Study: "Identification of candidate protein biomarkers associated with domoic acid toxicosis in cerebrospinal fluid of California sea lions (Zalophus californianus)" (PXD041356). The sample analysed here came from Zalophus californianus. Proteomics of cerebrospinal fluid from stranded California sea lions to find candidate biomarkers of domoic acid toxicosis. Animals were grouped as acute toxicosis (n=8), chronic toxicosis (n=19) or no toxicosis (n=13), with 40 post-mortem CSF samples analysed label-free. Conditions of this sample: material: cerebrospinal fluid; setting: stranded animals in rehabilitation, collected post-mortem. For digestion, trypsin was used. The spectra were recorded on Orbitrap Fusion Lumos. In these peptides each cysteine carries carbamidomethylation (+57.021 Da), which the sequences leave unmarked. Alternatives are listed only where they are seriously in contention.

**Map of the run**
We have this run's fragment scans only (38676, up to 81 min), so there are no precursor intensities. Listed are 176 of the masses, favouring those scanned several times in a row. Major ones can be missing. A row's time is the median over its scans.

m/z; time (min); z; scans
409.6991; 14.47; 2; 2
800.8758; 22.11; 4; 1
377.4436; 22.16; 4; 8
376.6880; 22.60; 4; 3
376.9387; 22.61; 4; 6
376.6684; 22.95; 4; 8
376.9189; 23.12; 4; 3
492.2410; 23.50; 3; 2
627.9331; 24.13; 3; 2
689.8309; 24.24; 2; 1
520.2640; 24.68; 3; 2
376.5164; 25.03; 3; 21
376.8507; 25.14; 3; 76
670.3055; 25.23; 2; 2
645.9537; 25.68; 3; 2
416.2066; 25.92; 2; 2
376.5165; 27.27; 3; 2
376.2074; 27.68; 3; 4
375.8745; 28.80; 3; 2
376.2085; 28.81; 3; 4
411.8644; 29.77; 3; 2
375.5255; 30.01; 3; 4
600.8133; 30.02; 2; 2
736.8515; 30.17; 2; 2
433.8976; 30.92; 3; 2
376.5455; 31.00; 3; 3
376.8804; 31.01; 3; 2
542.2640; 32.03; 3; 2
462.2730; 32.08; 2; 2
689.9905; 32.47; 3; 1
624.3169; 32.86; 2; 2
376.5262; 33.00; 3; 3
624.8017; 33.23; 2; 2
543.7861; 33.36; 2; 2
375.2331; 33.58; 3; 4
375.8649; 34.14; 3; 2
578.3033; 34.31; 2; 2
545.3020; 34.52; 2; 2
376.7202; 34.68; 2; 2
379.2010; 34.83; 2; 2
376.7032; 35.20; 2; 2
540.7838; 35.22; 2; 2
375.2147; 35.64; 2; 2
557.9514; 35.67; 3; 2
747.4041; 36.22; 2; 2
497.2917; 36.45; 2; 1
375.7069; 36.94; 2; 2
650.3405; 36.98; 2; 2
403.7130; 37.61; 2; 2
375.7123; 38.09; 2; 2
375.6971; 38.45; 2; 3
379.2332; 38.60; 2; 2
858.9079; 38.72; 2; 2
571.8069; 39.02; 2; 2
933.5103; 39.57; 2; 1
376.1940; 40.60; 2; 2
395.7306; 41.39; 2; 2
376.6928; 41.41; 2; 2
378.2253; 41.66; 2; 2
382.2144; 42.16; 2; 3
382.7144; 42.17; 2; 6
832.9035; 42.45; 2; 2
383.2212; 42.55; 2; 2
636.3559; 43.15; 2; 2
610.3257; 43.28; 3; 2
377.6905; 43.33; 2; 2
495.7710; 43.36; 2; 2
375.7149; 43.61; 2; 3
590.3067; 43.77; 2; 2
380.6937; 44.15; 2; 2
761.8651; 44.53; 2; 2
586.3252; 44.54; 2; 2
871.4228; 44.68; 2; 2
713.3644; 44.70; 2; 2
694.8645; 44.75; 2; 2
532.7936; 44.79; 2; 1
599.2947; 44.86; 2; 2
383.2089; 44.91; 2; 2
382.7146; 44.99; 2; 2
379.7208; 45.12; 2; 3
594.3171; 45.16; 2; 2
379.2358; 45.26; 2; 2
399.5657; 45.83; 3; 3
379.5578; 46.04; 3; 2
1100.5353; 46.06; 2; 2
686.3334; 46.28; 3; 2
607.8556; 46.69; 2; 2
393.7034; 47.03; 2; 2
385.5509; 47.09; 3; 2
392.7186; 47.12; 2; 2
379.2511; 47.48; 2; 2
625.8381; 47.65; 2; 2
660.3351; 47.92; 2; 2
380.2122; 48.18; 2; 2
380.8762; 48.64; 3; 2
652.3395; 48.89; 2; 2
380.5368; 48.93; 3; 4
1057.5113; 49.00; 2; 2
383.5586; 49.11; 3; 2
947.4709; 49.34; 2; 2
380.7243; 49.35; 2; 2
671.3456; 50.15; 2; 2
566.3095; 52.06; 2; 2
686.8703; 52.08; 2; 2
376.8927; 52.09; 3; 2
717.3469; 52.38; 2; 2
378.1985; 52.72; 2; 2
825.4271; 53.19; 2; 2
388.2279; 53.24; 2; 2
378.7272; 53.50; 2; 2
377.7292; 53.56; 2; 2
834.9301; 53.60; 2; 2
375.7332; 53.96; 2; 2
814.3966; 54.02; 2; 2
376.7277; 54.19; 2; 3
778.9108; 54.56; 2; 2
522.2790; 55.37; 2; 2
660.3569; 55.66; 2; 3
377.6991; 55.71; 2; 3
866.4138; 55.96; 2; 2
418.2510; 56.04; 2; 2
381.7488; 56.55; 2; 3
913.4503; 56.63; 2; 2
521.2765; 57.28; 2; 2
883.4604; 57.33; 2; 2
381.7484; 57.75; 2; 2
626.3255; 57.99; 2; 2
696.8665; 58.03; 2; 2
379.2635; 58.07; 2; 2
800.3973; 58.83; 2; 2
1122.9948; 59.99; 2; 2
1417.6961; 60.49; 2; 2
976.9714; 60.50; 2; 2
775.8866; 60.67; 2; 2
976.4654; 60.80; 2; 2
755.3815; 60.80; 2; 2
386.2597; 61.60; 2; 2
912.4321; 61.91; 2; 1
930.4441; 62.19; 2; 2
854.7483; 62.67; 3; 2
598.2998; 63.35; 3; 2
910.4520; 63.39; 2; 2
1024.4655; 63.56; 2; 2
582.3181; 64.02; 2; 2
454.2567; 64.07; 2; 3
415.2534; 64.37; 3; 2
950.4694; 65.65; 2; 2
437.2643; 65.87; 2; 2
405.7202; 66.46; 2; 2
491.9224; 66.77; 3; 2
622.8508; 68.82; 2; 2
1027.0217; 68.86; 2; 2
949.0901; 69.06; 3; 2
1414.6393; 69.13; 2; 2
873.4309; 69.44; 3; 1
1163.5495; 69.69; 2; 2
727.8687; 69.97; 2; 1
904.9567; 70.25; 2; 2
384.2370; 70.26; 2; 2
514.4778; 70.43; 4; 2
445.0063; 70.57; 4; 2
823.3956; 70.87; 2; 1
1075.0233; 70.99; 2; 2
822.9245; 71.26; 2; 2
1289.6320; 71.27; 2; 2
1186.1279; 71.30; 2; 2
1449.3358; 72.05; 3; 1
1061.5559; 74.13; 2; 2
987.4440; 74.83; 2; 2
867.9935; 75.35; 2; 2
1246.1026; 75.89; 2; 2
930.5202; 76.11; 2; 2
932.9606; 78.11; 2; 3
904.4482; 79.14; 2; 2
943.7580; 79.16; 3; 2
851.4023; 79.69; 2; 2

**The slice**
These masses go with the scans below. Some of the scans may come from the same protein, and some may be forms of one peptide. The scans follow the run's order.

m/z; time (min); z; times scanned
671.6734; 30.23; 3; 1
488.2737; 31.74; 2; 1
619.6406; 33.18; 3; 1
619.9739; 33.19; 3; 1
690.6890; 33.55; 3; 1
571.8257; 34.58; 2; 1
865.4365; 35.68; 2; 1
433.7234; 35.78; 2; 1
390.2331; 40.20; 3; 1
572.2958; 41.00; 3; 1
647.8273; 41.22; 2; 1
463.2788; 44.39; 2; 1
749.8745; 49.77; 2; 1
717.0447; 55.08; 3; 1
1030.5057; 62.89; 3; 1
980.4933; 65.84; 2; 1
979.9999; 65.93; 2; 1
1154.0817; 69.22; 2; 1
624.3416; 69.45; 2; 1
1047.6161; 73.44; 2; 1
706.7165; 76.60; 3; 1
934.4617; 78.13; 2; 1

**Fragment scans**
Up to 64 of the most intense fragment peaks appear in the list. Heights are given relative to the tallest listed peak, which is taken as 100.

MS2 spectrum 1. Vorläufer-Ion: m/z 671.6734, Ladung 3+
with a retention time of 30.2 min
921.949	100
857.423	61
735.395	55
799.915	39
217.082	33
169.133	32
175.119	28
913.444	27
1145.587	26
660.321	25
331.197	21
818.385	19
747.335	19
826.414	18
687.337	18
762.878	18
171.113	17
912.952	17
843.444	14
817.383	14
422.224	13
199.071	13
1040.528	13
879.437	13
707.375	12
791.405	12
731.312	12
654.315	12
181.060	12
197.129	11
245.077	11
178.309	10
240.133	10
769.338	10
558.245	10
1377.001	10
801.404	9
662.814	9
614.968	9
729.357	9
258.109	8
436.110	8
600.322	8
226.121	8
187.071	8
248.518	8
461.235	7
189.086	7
Peptide call: AVEDEGAEQKIPEATNRR
Reliability: very likely
Fragment annotation: 171.113 is b2 | 175.119 is y1 | 187.071 is internal EG | 217.082 is internal ED-CO | 245.077 is internal ED | 258.109 is internal EQ | 422.224 is y7 2+ | 600.322 is y5-NH3 | 614.968 is y16 3+ | 729.357 is y6-NH3 | 735.395 is y13 2+ | 791.405 is y14-NH3 2+ | 799.915 is y14 2+ | 826.414 is y7-NH3 | 843.444 is y7 | 857.423 is y15 2+ | 912.952 is y16-H2O 2+ | 913.444 is y16-NH3 2+ | 921.949 is y16 2+

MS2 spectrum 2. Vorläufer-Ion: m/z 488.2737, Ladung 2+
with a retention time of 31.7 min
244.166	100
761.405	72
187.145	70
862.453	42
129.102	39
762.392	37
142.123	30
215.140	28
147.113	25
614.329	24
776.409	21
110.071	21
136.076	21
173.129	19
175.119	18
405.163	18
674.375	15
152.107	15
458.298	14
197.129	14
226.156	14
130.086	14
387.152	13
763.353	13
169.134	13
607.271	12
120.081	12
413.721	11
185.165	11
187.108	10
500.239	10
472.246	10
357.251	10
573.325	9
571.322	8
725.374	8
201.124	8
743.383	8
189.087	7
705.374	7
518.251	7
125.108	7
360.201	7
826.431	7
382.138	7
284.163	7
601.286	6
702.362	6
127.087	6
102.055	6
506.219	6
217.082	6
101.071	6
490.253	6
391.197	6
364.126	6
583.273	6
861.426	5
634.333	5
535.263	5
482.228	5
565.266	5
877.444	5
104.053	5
Peptide call: LTSTDTLPK
Reliability: near certain
Fragment annotation: 129.102 is y1-H2O | 130.086 is y1-NH3 | 147.113 is y1 | 187.145 is a2 | 189.087 is internal TS | 197.129 is b2-H2O | 215.140 is b2 | 217.082 is internal TD | 226.156 is y2-H2O | 244.166 is y2 | 284.163 is b3-H2O | 357.251 is y3 | 405.163 is internal TSTD | 458.298 is y4 | 490.253 is a5 | 500.239 is b5-H2O | 518.251 is b5 | 573.325 is y5 | 601.286 is b6-H2O | 674.375 is y6 | 761.405 is y7 | 862.453 is y8

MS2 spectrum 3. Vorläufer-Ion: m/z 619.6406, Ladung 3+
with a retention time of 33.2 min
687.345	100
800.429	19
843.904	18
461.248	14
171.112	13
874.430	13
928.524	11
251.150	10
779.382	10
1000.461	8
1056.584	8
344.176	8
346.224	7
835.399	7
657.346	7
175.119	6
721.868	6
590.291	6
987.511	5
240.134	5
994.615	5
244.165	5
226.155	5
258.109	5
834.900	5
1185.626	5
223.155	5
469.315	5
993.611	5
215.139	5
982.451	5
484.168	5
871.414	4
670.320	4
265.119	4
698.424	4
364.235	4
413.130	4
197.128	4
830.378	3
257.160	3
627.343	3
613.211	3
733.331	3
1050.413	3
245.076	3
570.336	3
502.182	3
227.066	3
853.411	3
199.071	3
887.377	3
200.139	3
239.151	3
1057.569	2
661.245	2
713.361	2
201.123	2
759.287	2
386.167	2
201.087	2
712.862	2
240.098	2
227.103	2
Against scan 1, this peptide measures about 156.10 Da lighter. The peaks in common include that scan's b2 and y1. Moved by the same mass, divided by the ion's charge: scan 1's y7 to 687.345 (y6 here), y7 2+ to 344.176 (y6 2+ here), y13 2+ to 657.346 (y12 2+ here), y14 2+ to 721.868 (y13 2+ here), y15 2+ to 779.382 (y14 2+ here).
Peptide call: AVEDEGAEQKIPEATNR
Reliability: near certain
Fragment annotation: 171.112 is b2 | 175.119 is y1 | 201.087 is internal AE | 227.066 is internal ED-H2O | 227.103 is internal PE | 240.098 is internal EQ-H2O | 245.076 is internal ED | 257.160 is internal QK | 258.109 is internal EQ | 344.176 is y6 2+ | 386.167 is internal GAEQ | 461.248 is y4 | 590.291 is y5 | 657.346 is y12 2+ | 670.320 is y6-NH3 | 687.345 is y6 | 712.862 is y13-H2O 2+ | 713.361 is y13-NH3 2+ | 721.868 is y13 2+ | 779.382 is y14 2+ | 800.429 is y7 | 834.900 is y15-H2O 2+ | 835.399 is y15-H2O 2+ iso1 | 843.904 is y15 2+ | 928.524 is y8 | 1056.584 is y9 | 1185.626 is y10

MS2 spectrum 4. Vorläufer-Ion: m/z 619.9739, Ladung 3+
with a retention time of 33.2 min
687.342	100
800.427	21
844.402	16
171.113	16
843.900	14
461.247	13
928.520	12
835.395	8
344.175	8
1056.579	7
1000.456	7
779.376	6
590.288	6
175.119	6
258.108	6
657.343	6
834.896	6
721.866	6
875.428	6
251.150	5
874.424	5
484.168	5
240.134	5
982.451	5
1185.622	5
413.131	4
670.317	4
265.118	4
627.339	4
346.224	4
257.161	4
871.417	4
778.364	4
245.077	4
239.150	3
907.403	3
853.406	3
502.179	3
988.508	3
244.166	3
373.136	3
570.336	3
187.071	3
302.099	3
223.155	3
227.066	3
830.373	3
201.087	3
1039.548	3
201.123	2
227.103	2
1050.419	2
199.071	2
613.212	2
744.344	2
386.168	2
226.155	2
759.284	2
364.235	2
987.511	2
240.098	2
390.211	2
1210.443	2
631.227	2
Peptide call: AVEDEGAEQKIPEATNR isolated at M+1
Reliability: near certain
Fragment annotation: 171.113 is b2 | 175.119 is y1 | 187.071 is internal EG | 201.087 is internal AE | 227.066 is internal ED-H2O | 227.103 is internal PE | 240.098 is internal EQ-H2O | 245.077 is internal ED | 257.161 is internal QK | 258.108 is internal EQ | 302.099 is internal DEG | 344.175 is y6 2+ | 373.136 is internal DEGA | 386.168 is internal GAEQ | 390.211 is y3 | 461.247 is y4 | 590.288 is y5 | 657.343 is y12 2+ | 670.317 is y6-NH3 | 687.342 is y6 | 721.866 is y13 2+ | 779.376 is y14 2+ | 800.427 is y7 | 834.896 is y15-H2O 2+ | 835.395 is y15-H2O 2+ iso1 | 843.900 is y15 2+ | 844.402 is y15 2+ iso1 | 928.520 is y8 | 1039.548 is y9-NH3 | 1056.579 is y9 | 1185.622 is y10

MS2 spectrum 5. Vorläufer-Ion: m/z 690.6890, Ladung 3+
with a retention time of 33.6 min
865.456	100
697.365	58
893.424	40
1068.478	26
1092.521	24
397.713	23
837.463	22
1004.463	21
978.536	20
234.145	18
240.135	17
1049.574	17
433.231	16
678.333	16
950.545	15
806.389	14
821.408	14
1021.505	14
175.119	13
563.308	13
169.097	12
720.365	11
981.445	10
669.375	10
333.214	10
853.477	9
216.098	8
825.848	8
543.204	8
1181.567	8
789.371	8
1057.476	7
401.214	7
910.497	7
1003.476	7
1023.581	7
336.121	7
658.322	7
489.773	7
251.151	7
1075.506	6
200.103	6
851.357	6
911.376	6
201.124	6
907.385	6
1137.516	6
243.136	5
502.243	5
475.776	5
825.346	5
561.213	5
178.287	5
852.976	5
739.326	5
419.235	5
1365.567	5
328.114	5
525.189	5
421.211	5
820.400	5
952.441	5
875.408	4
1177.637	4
Peptide call: SPRPTSAPAIAQSQDTEVSK
Reliability: near certain
Fragment annotation: 169.097 is internal AP | 200.103 is internal AQ | 216.098 is internal QS | 234.145 is y2 | 240.135 is internal APA | 333.214 is y3 | 397.713 is b8 2+ | 433.231 is b9 2+ | 489.773 is b10 2+ | 502.243 is y9-H2O 2+ | 563.308 is y5 | 669.375 is a7 | 678.333 is y6 | 697.365 is b7 | 789.371 is y7-NH3 | 806.389 is y7 | 837.463 is a9 | 865.456 is b9 | 875.408 is y8-H2O | 893.424 is y8 | 950.545 is a10 | 978.536 is b10 | 1003.476 is y9-H2O | 1004.463 is y9-NH3 | 1049.574 is b11 | 1092.521 is y10 | 1177.637 is b12

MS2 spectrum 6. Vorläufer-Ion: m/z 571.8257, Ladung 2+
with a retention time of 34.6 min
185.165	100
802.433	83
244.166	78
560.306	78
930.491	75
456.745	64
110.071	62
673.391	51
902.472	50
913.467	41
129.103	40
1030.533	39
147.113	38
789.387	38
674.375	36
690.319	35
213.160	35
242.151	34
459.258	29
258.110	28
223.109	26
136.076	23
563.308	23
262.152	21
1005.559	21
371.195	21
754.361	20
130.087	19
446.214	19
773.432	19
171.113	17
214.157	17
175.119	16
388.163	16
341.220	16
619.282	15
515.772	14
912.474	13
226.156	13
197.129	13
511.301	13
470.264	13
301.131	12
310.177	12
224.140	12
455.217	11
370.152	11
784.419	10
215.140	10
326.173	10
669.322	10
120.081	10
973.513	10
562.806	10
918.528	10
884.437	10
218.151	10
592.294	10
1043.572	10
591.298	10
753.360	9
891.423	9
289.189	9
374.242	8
Peptide call: VLQEERRGR
Reliability: long shot
Fragment annotation: 175.119 is y1 | 185.165 is a2 | 213.160 is b2 | 341.220 is b3 | 371.195 is internal LQE | 456.745 is y7-H2O 2+ | 470.264 is b4 | 563.308 is precursor-NH3 2+ | 673.391 is y5 | 784.419 is y6-H2O | 802.433 is y6 | 912.474 is y7-H2O | 913.467 is y7-NH3 | 930.491 is y7 | 1043.572 is y8

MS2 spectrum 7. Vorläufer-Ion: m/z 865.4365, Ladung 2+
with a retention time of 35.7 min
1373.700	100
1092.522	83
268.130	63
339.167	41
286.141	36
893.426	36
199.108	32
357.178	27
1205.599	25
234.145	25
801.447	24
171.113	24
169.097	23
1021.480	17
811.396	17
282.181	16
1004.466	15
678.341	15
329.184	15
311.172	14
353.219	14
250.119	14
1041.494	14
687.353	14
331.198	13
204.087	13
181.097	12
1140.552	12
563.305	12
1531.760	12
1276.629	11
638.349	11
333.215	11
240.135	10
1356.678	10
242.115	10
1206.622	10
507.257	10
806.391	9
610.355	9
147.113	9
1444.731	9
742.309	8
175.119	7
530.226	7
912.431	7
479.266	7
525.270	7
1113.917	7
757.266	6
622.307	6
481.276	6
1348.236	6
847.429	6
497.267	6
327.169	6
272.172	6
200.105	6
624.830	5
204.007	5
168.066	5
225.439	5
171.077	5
Compared with scan 5, the neutral mass is about 340.19 Da lighter. Recurring here: scan 5's y2, y3, y5, y6, y7, y8 and y10. Moved by the same mass: that scan's b7 to 357.178 (b4 here), b9 to 525.270 (b6 here), b10 to 638.349 (b7 here).
Peptide call: PTSAPAIAQSQDTEVSK
Reliability: near certain
Fragment annotation: 147.113 is y1 | 169.097 is internal AP | 171.113 is a2 | 181.097 is b2-H2O | 199.108 is b2 | 200.105 is internal AQ | 234.145 is y2 | 240.135 is internal APA | 268.130 is b3-H2O | 282.181 is internal PAI | 286.141 is b3 | 327.169 is internal SAPA | 329.184 is a4 | 333.215 is y3 | 339.167 is b4-H2O | 353.219 is internal APAI | 357.178 is b4 | 481.276 is internal PAIAQ | 507.257 is b6-H2O | 525.270 is b6 | 563.305 is y5 | 610.355 is a7 | 638.349 is b7 | 678.341 is y6 | 687.353 is y13 2+ | 806.391 is y7 | 893.426 is y8 | 1004.466 is y9-NH3 | 1021.480 is y9 | 1092.522 is y10 | 1205.599 is y11 | 1276.629 is y12 | 1356.678 is y13-NH3 | 1373.700 is y13 | 1444.731 is y14 | 1531.760 is y15

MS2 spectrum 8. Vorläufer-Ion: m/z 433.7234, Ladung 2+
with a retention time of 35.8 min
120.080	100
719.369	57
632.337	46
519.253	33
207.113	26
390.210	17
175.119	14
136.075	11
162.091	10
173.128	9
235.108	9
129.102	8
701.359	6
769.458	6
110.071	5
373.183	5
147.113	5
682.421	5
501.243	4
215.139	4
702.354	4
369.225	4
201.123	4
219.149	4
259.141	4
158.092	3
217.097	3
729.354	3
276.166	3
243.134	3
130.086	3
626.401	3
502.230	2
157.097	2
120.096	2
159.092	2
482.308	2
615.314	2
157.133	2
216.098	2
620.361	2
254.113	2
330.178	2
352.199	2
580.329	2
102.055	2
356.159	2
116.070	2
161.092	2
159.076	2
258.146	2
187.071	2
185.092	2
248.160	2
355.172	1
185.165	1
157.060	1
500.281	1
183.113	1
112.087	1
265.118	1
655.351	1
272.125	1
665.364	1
Peptide call: FSLENTR
Reliability: near certain
Fragment annotation: 102.055 is Imm-E | 112.087 is Imm-R-NH3 | 120.080 is Imm-F | 158.092 is y1-NH3 | 173.128 is internal SL-CO | 175.119 is y1 | 183.113 is internal SL-H2O | 201.123 is internal SL | 207.113 is a2 | 215.139 is internal LE-CO | 216.098 is internal NT | 217.097 is b2-H2O | 235.108 is b2 | 243.134 is internal LE | 259.141 is y2-NH3 | 276.166 is y2 | 330.178 is b3-H2O | 373.183 is y3-NH3 | 390.210 is y3 | 501.243 is y4-H2O | 502.230 is y4-NH3 | 519.253 is y4 | 615.314 is y5-NH3 | 632.337 is y5 | 701.359 is y6-H2O | 719.369 is y6

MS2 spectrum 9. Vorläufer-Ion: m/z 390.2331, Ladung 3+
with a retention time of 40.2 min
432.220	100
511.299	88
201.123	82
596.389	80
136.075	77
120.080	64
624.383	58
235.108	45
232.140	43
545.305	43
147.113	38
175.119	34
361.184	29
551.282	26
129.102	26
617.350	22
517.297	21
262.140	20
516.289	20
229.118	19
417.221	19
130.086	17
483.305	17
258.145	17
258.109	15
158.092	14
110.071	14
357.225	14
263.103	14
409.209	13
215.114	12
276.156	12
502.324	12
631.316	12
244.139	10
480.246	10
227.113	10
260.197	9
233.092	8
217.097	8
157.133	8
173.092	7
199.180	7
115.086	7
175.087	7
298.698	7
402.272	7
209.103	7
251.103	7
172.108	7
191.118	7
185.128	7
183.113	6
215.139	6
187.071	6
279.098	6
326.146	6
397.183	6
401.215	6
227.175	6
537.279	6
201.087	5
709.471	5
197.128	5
Peptide call: SRLPGIIAEGR
Reliability: near certain
Fragment annotation: 158.092 is y1-NH3 | 175.119 is y1 | 215.114 is y2-NH3 | 227.113 is b2-NH3 | 232.140 is y2 | 244.139 is b2 | 258.109 is internal AEG | 357.225 is b3 | 361.184 is y3 | 432.220 is y4 | 483.305 is a5 | 511.299 is b5 | 545.305 is y5 | 596.389 is a6 | 624.383 is b6

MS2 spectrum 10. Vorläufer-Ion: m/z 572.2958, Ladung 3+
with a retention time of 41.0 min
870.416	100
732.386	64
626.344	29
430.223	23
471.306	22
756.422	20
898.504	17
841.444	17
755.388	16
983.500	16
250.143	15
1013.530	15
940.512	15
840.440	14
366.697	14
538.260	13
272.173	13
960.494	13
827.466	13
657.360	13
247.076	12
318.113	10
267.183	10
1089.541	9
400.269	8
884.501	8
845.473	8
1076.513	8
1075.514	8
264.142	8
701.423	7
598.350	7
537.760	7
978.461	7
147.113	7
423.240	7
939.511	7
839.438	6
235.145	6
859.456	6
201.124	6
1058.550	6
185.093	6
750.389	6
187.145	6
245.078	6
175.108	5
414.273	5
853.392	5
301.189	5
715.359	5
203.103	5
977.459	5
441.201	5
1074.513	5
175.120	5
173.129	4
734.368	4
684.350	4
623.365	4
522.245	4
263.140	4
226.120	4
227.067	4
Peptide call: RWSPVEDICTAKPR
Reliability: near certain
Fragment annotation: 175.120 is y1 | 185.093 is internal SP | 227.067 is internal ED-H2O | 245.078 is internal ED | 264.142 is b4 2+ | 272.173 is y2 | 301.189 is internal TAK | 366.697 is y6 2+ | 400.269 is y3 | 423.240 is y7 2+ | 430.223 is b3 | 441.201 is internal PVED | 471.306 is y4 | 598.350 is a5 | 626.344 is b5 | 715.359 is y6-NH3 | 732.386 is y6 | 755.388 is b6 | 827.466 is y7-H2O | 845.473 is y7 | 853.392 is b7-NH3 | 870.416 is b7 | 960.494 is y8 | 983.500 is b8 | 1089.541 is y9

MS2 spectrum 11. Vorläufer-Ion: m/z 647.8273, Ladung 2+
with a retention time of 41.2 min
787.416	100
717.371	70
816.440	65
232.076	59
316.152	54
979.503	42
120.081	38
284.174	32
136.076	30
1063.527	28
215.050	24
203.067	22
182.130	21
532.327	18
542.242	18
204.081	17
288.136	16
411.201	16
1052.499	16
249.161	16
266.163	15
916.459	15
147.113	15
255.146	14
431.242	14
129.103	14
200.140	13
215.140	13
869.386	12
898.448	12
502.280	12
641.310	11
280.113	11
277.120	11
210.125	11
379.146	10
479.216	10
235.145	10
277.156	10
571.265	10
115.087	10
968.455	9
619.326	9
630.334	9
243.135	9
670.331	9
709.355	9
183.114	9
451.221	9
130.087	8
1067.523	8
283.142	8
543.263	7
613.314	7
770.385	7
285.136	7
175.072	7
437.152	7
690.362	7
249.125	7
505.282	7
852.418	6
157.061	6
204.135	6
Peptide call: SDLYVSQAFHK
Reliability: near certain
Fragment annotation: 120.081 is Imm-F | 129.103 is y1-H2O | 130.087 is y1-NH3 | 136.076 is Imm-Y | 147.113 is y1 | 175.072 is a2 | 203.067 is b2 | 266.163 is y2-H2O | 284.174 is y2 | 316.152 is b3 | 431.242 is y3 | 451.221 is a4 | 479.216 is b4 | 502.280 is y4 | 613.314 is y5-NH3 | 630.334 is y5 | 717.371 is y6 | 816.440 is y7 | 979.503 is y8

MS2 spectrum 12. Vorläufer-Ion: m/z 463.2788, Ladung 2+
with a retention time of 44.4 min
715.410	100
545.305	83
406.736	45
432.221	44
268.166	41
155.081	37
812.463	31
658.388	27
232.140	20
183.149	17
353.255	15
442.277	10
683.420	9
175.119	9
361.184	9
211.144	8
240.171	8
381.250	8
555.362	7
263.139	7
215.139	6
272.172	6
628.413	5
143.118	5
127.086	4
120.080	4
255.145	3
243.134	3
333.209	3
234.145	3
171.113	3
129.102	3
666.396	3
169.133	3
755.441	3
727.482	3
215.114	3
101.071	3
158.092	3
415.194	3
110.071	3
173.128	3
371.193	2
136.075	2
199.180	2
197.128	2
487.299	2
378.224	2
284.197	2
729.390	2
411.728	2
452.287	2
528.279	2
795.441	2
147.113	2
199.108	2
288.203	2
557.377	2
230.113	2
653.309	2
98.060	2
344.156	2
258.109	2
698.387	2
Relative to scan 9, the neutral mass is about 243.13 Da lighter. The peaks in common include scan 9's y1, y2, y3, y4 and y5. Shifted by that mass: scan 9's b5 to 268.166 (b3 here), b6 to 381.250 (b4 here).
Peptide call: LPGIIAEGR
Reliability: near certain
Fragment annotation: 127.086 is internal PG-CO | 143.118 is internal GI-CO | 155.081 is internal PG | 158.092 is y1-NH3 | 171.113 is internal GI | 175.119 is y1 | 183.149 is a2 | 211.144 is b2 | 215.114 is y2-NH3 | 232.140 is y2 | 240.171 is a3 | 258.109 is internal AEG | 268.166 is b3 | 284.197 is internal GII | 344.156 is y3-NH3 | 353.255 is a4 | 361.184 is y3 | 371.193 is internal IAEG | 381.250 is b4 | 406.736 is y8 2+ | 415.194 is y4-NH3 | 432.221 is y4 | 452.287 is internal PGIIA | 528.279 is y5-NH3 | 545.305 is y5 | 658.388 is y6 | 698.387 is y7-NH3 | 715.410 is y7 | 795.441 is y8-NH3 | 812.463 is y8

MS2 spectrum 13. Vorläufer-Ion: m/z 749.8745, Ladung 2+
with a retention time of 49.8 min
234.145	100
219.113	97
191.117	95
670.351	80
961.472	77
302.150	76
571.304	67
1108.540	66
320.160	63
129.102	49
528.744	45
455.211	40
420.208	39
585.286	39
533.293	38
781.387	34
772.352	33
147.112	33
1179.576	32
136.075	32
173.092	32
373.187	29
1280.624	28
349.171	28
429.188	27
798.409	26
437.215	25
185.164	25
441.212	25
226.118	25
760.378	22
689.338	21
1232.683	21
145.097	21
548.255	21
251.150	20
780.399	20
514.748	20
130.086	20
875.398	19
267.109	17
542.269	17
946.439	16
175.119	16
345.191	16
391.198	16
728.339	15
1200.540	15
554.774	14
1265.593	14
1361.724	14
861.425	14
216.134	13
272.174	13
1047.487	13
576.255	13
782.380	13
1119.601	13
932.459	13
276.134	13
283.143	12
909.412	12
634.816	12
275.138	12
Peptide call: FATAFYQHLADSK
Reliability: near certain
Fragment annotation: 129.102 is y1-H2O | 130.086 is y1-NH3 | 136.075 is Imm-Y | 145.097 is internal AT-CO | 147.112 is y1 | 173.092 is internal AT | 191.117 is a2 | 216.134 is y2-H2O | 219.113 is b2 | 234.145 is y2 | 251.150 is internal HL | 302.150 is b3-H2O | 320.160 is b3 | 349.171 is y3 | 373.187 is b4-H2O | 391.198 is b4 | 420.208 is y4 | 429.188 is internal YQH | 437.215 is internal HLAD | 533.293 is y5 | 542.269 is internal YQHL | 554.774 is y9 2+ | 576.255 is internal FYQH | 670.351 is y6 | 780.399 is y7-H2O | 781.387 is y7-NH3 | 798.409 is y7 | 961.472 is y8 | 1108.540 is y9 | 1179.576 is y10 | 1265.593 is b11 | 1280.624 is y11

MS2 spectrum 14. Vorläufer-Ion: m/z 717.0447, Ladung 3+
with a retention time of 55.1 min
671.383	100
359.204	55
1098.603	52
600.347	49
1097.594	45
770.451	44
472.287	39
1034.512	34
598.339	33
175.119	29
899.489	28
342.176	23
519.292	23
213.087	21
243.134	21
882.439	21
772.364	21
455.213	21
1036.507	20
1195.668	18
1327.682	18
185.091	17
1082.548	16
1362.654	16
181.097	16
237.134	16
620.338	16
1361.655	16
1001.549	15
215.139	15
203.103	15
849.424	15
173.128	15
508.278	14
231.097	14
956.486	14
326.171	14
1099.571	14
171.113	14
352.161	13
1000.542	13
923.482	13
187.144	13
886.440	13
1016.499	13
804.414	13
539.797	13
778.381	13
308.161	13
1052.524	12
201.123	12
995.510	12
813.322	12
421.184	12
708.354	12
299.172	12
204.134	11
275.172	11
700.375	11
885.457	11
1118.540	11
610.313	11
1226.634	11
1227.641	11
Peptide call: ETIELVHTEPTEVAQLPSR
Reliability: near certain
Fragment annotation: 171.113 is internal VA | 175.119 is y1 | 185.091 is internal PS | 187.144 is internal TI-CO | 203.103 is a2 | 213.087 is b2-H2O | 215.139 is internal TI | 231.097 is b2 | 237.134 is internal VH | 243.134 is internal IE | 299.172 is internal VAQ | 326.171 is b3-H2O | 342.176 is y3-NH3 | 359.204 is y3 | 455.213 is b4-H2O | 472.287 is y4 | 600.347 is y5 | 671.383 is y6 | 770.451 is y7 | 899.489 is y8 | 923.482 is b8 | 1000.542 is y9 | 1001.549 is y9 iso1 | 1034.512 is b9-H2O | 1052.524 is b9 | 1097.594 is y10 | 1098.603 is y10 iso1 | 1226.634 is y11 | 1227.641 is y11 iso1 | 1327.682 is y12 | 1361.655 is b12-H2O | 1362.654 is b12-H2O iso1

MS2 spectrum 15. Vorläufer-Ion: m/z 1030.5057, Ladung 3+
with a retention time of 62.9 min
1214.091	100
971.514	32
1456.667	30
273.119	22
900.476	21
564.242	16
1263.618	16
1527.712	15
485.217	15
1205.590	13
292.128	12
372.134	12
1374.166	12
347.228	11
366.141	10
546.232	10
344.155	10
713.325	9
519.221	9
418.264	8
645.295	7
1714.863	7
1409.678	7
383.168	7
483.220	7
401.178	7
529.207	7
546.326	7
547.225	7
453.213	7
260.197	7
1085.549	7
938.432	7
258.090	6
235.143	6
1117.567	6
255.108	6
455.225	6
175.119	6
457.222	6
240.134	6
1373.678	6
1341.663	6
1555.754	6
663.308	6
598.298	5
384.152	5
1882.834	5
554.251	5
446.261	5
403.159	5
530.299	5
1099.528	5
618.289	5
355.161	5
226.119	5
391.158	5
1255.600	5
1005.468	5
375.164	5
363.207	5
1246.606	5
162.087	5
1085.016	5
Peptide call: SGQAGYVPCNILDETRLEDAPQEQASLK
Reliability: very likely
Fragment annotation: 226.119 is internal PQ | 255.108 is b3-H2O | 258.090 is internal PC | 260.197 is y2 | 273.119 is b3 | 292.128 is internal AGY | 344.155 is b4 | 347.228 is y3 | 355.161 is internal PQE | 372.134 is internal PCN | 383.168 is b5-H2O | 384.152 is b5-NH3 | 401.178 is b5 | 418.264 is y4 | 483.220 is internal PQEQ | 485.217 is internal PCNI | 546.232 is b6-H2O | 546.326 is y5 | 564.242 is b6 | 598.298 is internal PCNIL | 645.295 is b7-H2O | 663.308 is b7 | 713.325 is internal PCNILD | 900.476 is y8 | 971.514 is y9 | 1085.549 is y19 2+ | 1205.590 is y21-NH3 2+ | 1214.091 is y21 2+ | 1263.618 is y22 2+ | 1373.678 is y24 2+ | 1714.863 is y15

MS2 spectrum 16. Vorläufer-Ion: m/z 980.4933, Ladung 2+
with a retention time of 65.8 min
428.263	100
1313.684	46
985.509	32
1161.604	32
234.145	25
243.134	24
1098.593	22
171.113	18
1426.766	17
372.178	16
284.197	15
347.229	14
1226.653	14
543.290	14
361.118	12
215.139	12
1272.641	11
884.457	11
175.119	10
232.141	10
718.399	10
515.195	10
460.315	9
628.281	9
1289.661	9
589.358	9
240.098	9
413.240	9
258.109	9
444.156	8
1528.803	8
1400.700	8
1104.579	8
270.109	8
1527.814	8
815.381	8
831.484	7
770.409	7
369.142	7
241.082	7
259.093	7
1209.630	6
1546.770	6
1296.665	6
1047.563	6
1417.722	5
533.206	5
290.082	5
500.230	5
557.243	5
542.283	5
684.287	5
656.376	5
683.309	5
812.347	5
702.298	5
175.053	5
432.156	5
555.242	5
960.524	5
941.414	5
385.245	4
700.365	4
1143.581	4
Peptide call: AVLEEQQGGSELEELISK isolated at M+1
Reliability: likely
Competing matches: AVLEEQ[Deamidated]QGGSELEELISK - long shot
Either deamidation, or the instrument picked a heavier isotope.
Fragment annotation (best match): 171.113 is b2 | 234.145 is y2 | 284.197 is b3 | 347.229 is y3 | 372.178 is internal LEE | 385.245 is a4 | 413.240 is b4 | 460.315 is y4 | 542.283 is b5 | 543.290 is b5 iso1 | 589.358 is y5 | 700.365 is y13-H2O 2+ | 718.399 is y6 | 831.484 is y7 | 960.524 is y8 | 1047.563 is y9 | 1104.579 is y10 | 1143.581 is y11-H2O | 1161.604 is y11 | 1272.641 is y12-NH3 | 1289.661 is y12 | 1400.700 is y13-NH3 | 1417.722 is y13 | 1546.770 is y14

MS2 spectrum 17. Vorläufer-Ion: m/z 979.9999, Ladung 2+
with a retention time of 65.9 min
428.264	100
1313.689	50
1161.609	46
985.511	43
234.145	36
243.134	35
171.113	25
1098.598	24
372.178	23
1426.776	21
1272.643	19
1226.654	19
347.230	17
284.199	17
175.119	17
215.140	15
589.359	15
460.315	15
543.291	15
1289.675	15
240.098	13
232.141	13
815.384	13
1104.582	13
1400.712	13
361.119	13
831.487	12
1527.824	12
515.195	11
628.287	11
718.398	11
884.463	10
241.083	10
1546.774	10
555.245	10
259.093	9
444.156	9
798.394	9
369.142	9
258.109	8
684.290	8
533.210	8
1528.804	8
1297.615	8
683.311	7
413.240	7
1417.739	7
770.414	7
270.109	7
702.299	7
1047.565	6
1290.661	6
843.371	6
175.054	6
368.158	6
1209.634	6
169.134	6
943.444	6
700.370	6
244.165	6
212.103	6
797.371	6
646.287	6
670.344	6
Peptide call: AVLEEQQGGSELEELISK
Reliability: near certain
Fragment annotation: 171.113 is b2 | 234.145 is y2 | 284.199 is b3 | 347.230 is y3 | 372.178 is internal LEE | 413.240 is b4 | 460.315 is y4 | 589.359 is y5 | 670.344 is b6 | 700.370 is y13-H2O 2+ | 718.398 is y6 | 798.394 is b7 | 831.487 is y7 | 1047.565 is y9 | 1104.582 is y10 | 1161.609 is y11 | 1272.643 is y12-NH3 | 1289.675 is y12 | 1400.712 is y13-NH3 | 1417.739 is y13 | 1546.774 is y14

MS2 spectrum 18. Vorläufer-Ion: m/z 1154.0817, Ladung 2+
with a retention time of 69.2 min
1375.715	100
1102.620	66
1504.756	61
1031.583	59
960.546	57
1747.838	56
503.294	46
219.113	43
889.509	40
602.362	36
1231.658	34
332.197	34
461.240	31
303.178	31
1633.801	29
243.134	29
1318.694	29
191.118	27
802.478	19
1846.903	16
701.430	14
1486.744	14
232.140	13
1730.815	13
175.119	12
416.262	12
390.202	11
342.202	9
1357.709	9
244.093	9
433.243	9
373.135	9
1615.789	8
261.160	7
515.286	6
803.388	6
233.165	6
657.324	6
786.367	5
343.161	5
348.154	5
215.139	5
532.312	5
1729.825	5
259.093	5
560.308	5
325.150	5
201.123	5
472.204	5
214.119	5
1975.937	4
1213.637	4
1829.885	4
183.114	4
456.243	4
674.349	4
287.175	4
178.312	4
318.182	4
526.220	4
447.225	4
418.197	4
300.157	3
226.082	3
Peptide call: AFLEVNEEGSEAAASTVVSIAGR
Reliability: near certain
Fragment annotation: 175.119 is y1 | 183.114 is internal TV-H2O | 191.118 is a2 | 201.123 is internal TV | 214.119 is internal VN | 215.139 is internal LE-CO | 219.113 is b2 | 226.082 is internal NE-H2O | 232.140 is y2 | 233.165 is internal FL-CO | 243.134 is internal LE | 244.093 is internal NE | 259.093 is internal EE | 261.160 is internal FL | 303.178 is y3 | 325.150 is internal EVN-H2O | 332.197 is b3 | 342.202 is internal LEV | 343.161 is internal EVN | 373.135 is internal NEE | 390.202 is internal FLE | 416.262 is y4 | 433.243 is a4 | 456.243 is internal LEVN | 461.240 is b4 | 472.204 is internal EVNE | 503.294 is y5 | 532.312 is a5 | 560.308 is b5 | 602.362 is y6 | 657.324 is b6-NH3 | 674.349 is b6 | 701.430 is y7 | 786.367 is b7-NH3 | 802.478 is y8 | 803.388 is b7 | 889.509 is y9 | 960.546 is y10 | 1031.583 is y11 | 1102.620 is y12 | 1231.658 is y13 | 1318.694 is y14 | 1357.709 is y15-H2O | 1375.715 is y15 | 1486.744 is y16-H2O | 1504.756 is y16 | 1615.789 is y17-H2O | 1633.801 is y17 | 1729.825 is y18-H2O | 1730.815 is y18-NH3 | 1747.838 is y18 | 1829.885 is y19-NH3 | 1846.903 is y19

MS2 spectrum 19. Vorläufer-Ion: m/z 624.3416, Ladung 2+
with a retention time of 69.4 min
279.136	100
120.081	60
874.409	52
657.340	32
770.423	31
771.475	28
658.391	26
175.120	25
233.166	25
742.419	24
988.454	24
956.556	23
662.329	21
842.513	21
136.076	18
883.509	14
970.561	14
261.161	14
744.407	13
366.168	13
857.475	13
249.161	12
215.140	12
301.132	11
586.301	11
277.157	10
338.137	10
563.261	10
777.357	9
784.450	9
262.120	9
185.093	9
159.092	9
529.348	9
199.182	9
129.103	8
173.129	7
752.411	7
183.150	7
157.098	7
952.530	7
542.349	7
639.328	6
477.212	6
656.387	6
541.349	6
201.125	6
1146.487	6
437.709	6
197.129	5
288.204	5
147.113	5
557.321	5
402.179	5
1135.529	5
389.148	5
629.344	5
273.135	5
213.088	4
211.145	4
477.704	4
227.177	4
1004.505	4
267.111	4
Peptide call: SGFNALEQILR
Reliability: near certain
Fragment annotation: 120.081 is Imm-F | 175.120 is y1 | 288.204 is y2 | 389.148 is b4-NH3 | 477.212 is b5 | 529.348 is y4 | 658.391 is y5 | 771.475 is y6 | 842.513 is y7 | 956.556 is y8

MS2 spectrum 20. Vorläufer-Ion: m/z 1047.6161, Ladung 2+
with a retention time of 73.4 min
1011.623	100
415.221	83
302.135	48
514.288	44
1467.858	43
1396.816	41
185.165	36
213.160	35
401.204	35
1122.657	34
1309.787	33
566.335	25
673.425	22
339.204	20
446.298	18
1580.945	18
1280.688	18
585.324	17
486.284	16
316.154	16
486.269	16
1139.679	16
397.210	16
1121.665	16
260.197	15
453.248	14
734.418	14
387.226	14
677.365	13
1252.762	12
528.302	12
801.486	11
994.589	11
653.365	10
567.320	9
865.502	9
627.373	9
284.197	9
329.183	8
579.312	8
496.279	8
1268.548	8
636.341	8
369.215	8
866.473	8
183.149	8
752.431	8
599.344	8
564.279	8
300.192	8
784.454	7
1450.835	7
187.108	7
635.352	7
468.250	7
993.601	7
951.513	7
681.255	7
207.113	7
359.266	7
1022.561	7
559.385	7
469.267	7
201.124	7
Peptide call: VISDVIASGIQPLQNLSVLK
Reliability: near certain
Fragment annotation: 185.165 is a2 | 187.108 is internal SV | 201.124 is internal IS | 213.160 is b2 | 260.197 is y2 | 284.197 is internal VIA | 300.192 is b3 | 302.135 is internal SDV | 316.154 is internal ISD | 329.183 is internal IASG | 339.204 is internal IQP | 359.266 is y3 | 387.226 is a4 | 397.210 is b4-H2O | 415.221 is b4 | 446.298 is y4 | 453.248 is internal PLQN | 496.279 is b5-H2O | 514.288 is b5 | 559.385 is y5 | 566.335 is internal PLQNL | 627.373 is b6 | 653.365 is internal PLQNLS | 673.425 is y6 | 784.454 is y7-NH3 | 801.486 is y7 | 993.601 is y9-H2O | 994.589 is y9-NH3 | 1011.623 is y9 | 1121.665 is y10-H2O | 1122.657 is y10-NH3 | 1139.679 is y10 | 1252.762 is y11 | 1309.787 is y12 | 1396.816 is y13 | 1450.835 is y14-NH3 | 1467.858 is y14 | 1580.945 is y15

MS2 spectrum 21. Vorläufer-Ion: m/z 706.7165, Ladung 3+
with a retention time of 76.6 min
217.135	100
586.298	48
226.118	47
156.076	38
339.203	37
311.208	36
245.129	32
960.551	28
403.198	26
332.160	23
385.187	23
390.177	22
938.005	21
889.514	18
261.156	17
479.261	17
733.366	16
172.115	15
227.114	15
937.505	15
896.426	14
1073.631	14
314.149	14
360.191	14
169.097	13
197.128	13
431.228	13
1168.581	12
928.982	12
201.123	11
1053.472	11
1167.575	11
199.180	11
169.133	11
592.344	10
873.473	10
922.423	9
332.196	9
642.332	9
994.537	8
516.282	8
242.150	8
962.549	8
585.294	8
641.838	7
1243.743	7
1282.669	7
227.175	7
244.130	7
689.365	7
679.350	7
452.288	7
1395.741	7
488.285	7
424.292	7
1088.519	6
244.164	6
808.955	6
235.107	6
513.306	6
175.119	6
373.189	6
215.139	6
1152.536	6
Peptide call: MLQEDELRDAVLLLFANK
Reliability: very likely
Fragment annotation: 217.135 is a2 | 244.130 is y2-NH3 | 245.129 is b2 | 261.156 is y2 | 332.196 is y3 | 373.189 is b3 | 479.261 is y4 | 592.344 is y5 | 808.955 is y14 2+ | 873.473 is y15 2+ | 928.982 is y16-NH3 2+ | 937.505 is y16 2+ | 938.005 is y16 2+ iso1

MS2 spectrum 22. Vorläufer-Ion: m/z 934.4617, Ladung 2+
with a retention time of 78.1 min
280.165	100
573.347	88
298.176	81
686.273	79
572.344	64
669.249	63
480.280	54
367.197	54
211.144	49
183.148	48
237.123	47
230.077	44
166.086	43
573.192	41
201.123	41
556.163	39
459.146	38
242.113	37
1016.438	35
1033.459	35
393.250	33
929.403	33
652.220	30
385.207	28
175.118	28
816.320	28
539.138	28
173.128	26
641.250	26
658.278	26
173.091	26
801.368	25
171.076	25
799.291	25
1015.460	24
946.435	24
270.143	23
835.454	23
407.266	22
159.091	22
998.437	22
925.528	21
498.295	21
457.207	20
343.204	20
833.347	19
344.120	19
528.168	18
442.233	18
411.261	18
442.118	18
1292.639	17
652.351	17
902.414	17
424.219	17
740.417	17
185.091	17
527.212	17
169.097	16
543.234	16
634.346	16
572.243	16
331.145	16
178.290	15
Peptide call: NDNDNIFLSPLSISTAF
Reliability: near certain
Fragment annotation: 166.086 is y1 | 230.077 is b2 | 237.123 is y2 | 280.165 is internal LSP-H2O | 298.176 is internal LSP | 344.120 is b3 | 385.207 is internal SPLS | 411.261 is internal LSPL | 442.118 is b4-NH3 | 457.207 is internal NDNI | 459.146 is b4 | 498.295 is internal PLSIS | 556.163 is b5-NH3 | 573.192 is b5 | 658.278 is a6 | 669.249 is b6-NH3 | 686.273 is b6 | 816.320 is b7-NH3 | 833.347 is b7 | 835.454 is y8 | 929.403 is b8-NH3 | 946.435 is b8 | 1016.438 is b9-NH3 | 1033.459 is b9

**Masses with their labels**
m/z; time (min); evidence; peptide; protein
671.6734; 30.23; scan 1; AVEDEGAEQKIPEATNRR; SERPINC1
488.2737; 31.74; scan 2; LTSTDTLPK; EPB41
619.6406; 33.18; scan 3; AVEDEGAEQKIPEATNR; SERPINC1
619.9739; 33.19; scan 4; AVEDEGAEQKIPEATNR isolated at M+1; SERPINC1
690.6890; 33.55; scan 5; SPRPTSAPAIAQSQDTEVSK; EPB41
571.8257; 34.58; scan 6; VLQEERRGR (only a guess); -
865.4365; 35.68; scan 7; PTSAPAIAQSQDTEVSK; EPB41
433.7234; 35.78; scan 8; FSLENTR; SERPINC1
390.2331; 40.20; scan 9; SRLPGIIAEGR; SERPINC1
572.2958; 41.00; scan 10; RWSPVEDICTAKPR; SERPINC1
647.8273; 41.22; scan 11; SDLYVSQAFHK; SERPINC1
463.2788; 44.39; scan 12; LPGIIAEGR; SERPINC1
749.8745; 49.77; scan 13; FATAFYQHLADSK; SERPINC1
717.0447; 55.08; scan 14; ETIELVHTEPTEVAQLPSR; Toll-like receptor 9 (A0A6J2CER6)
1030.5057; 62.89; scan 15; SGQAGYVPCNILDETRLEDAPQEQASLK; EPS8L2
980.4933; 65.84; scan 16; AVLEEQQGGSELEELISK isolated at M+1 (uncertain); EPS8L2
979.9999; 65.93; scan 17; AVLEEQQGGSELEELISK; EPS8L2
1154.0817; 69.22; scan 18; AFLEVNEEGSEAAASTVVSIAGR; SERPINC1
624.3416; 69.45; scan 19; SGFNALEQILR; GSTZ1
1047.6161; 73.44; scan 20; VISDVIASGIQPLQNLSVLK; GSTZ1
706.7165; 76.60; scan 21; MLQEDELRDAVLLLFANK; a variant or close relative of ADP-ribosylation factor (A0A6J2FJJ9)
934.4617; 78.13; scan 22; NDNDNIFLSPLSISTAF; SERPINC1

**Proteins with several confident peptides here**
- Scans 1, 3, 4, 8, 9, 10, 11, 12, 13, 18 and 22: 10 peptides of Antithrombin-III (SERPINC1, A0A6J2EUB4). These scans cover residues 33-46, 63-80, 91-120, 262-268 and 382-426 of its 465 residues.
- Scans 2, 5 and 7: 3 peptides of Protein 4.1 (EPB41, A0A6P9FL08). These scans cover residues 568-576 and 633-652 of its 1096 residues.
- Scans 15, 16 and 17: 2 peptides of Epidermal growth factor receptor kinase substrate 8-like protein 2 (EPS8L2, A0A6J2BW35). These scans cover residues 538-565 and 687-704 of its 717 residues.
- Scans 19 and 20: 2 peptides of Maleylacetoacetate isomerase (GSTZ1, A0A6J2B7J0). These scans cover residues 102-121 and 138-148 of its 217 residues.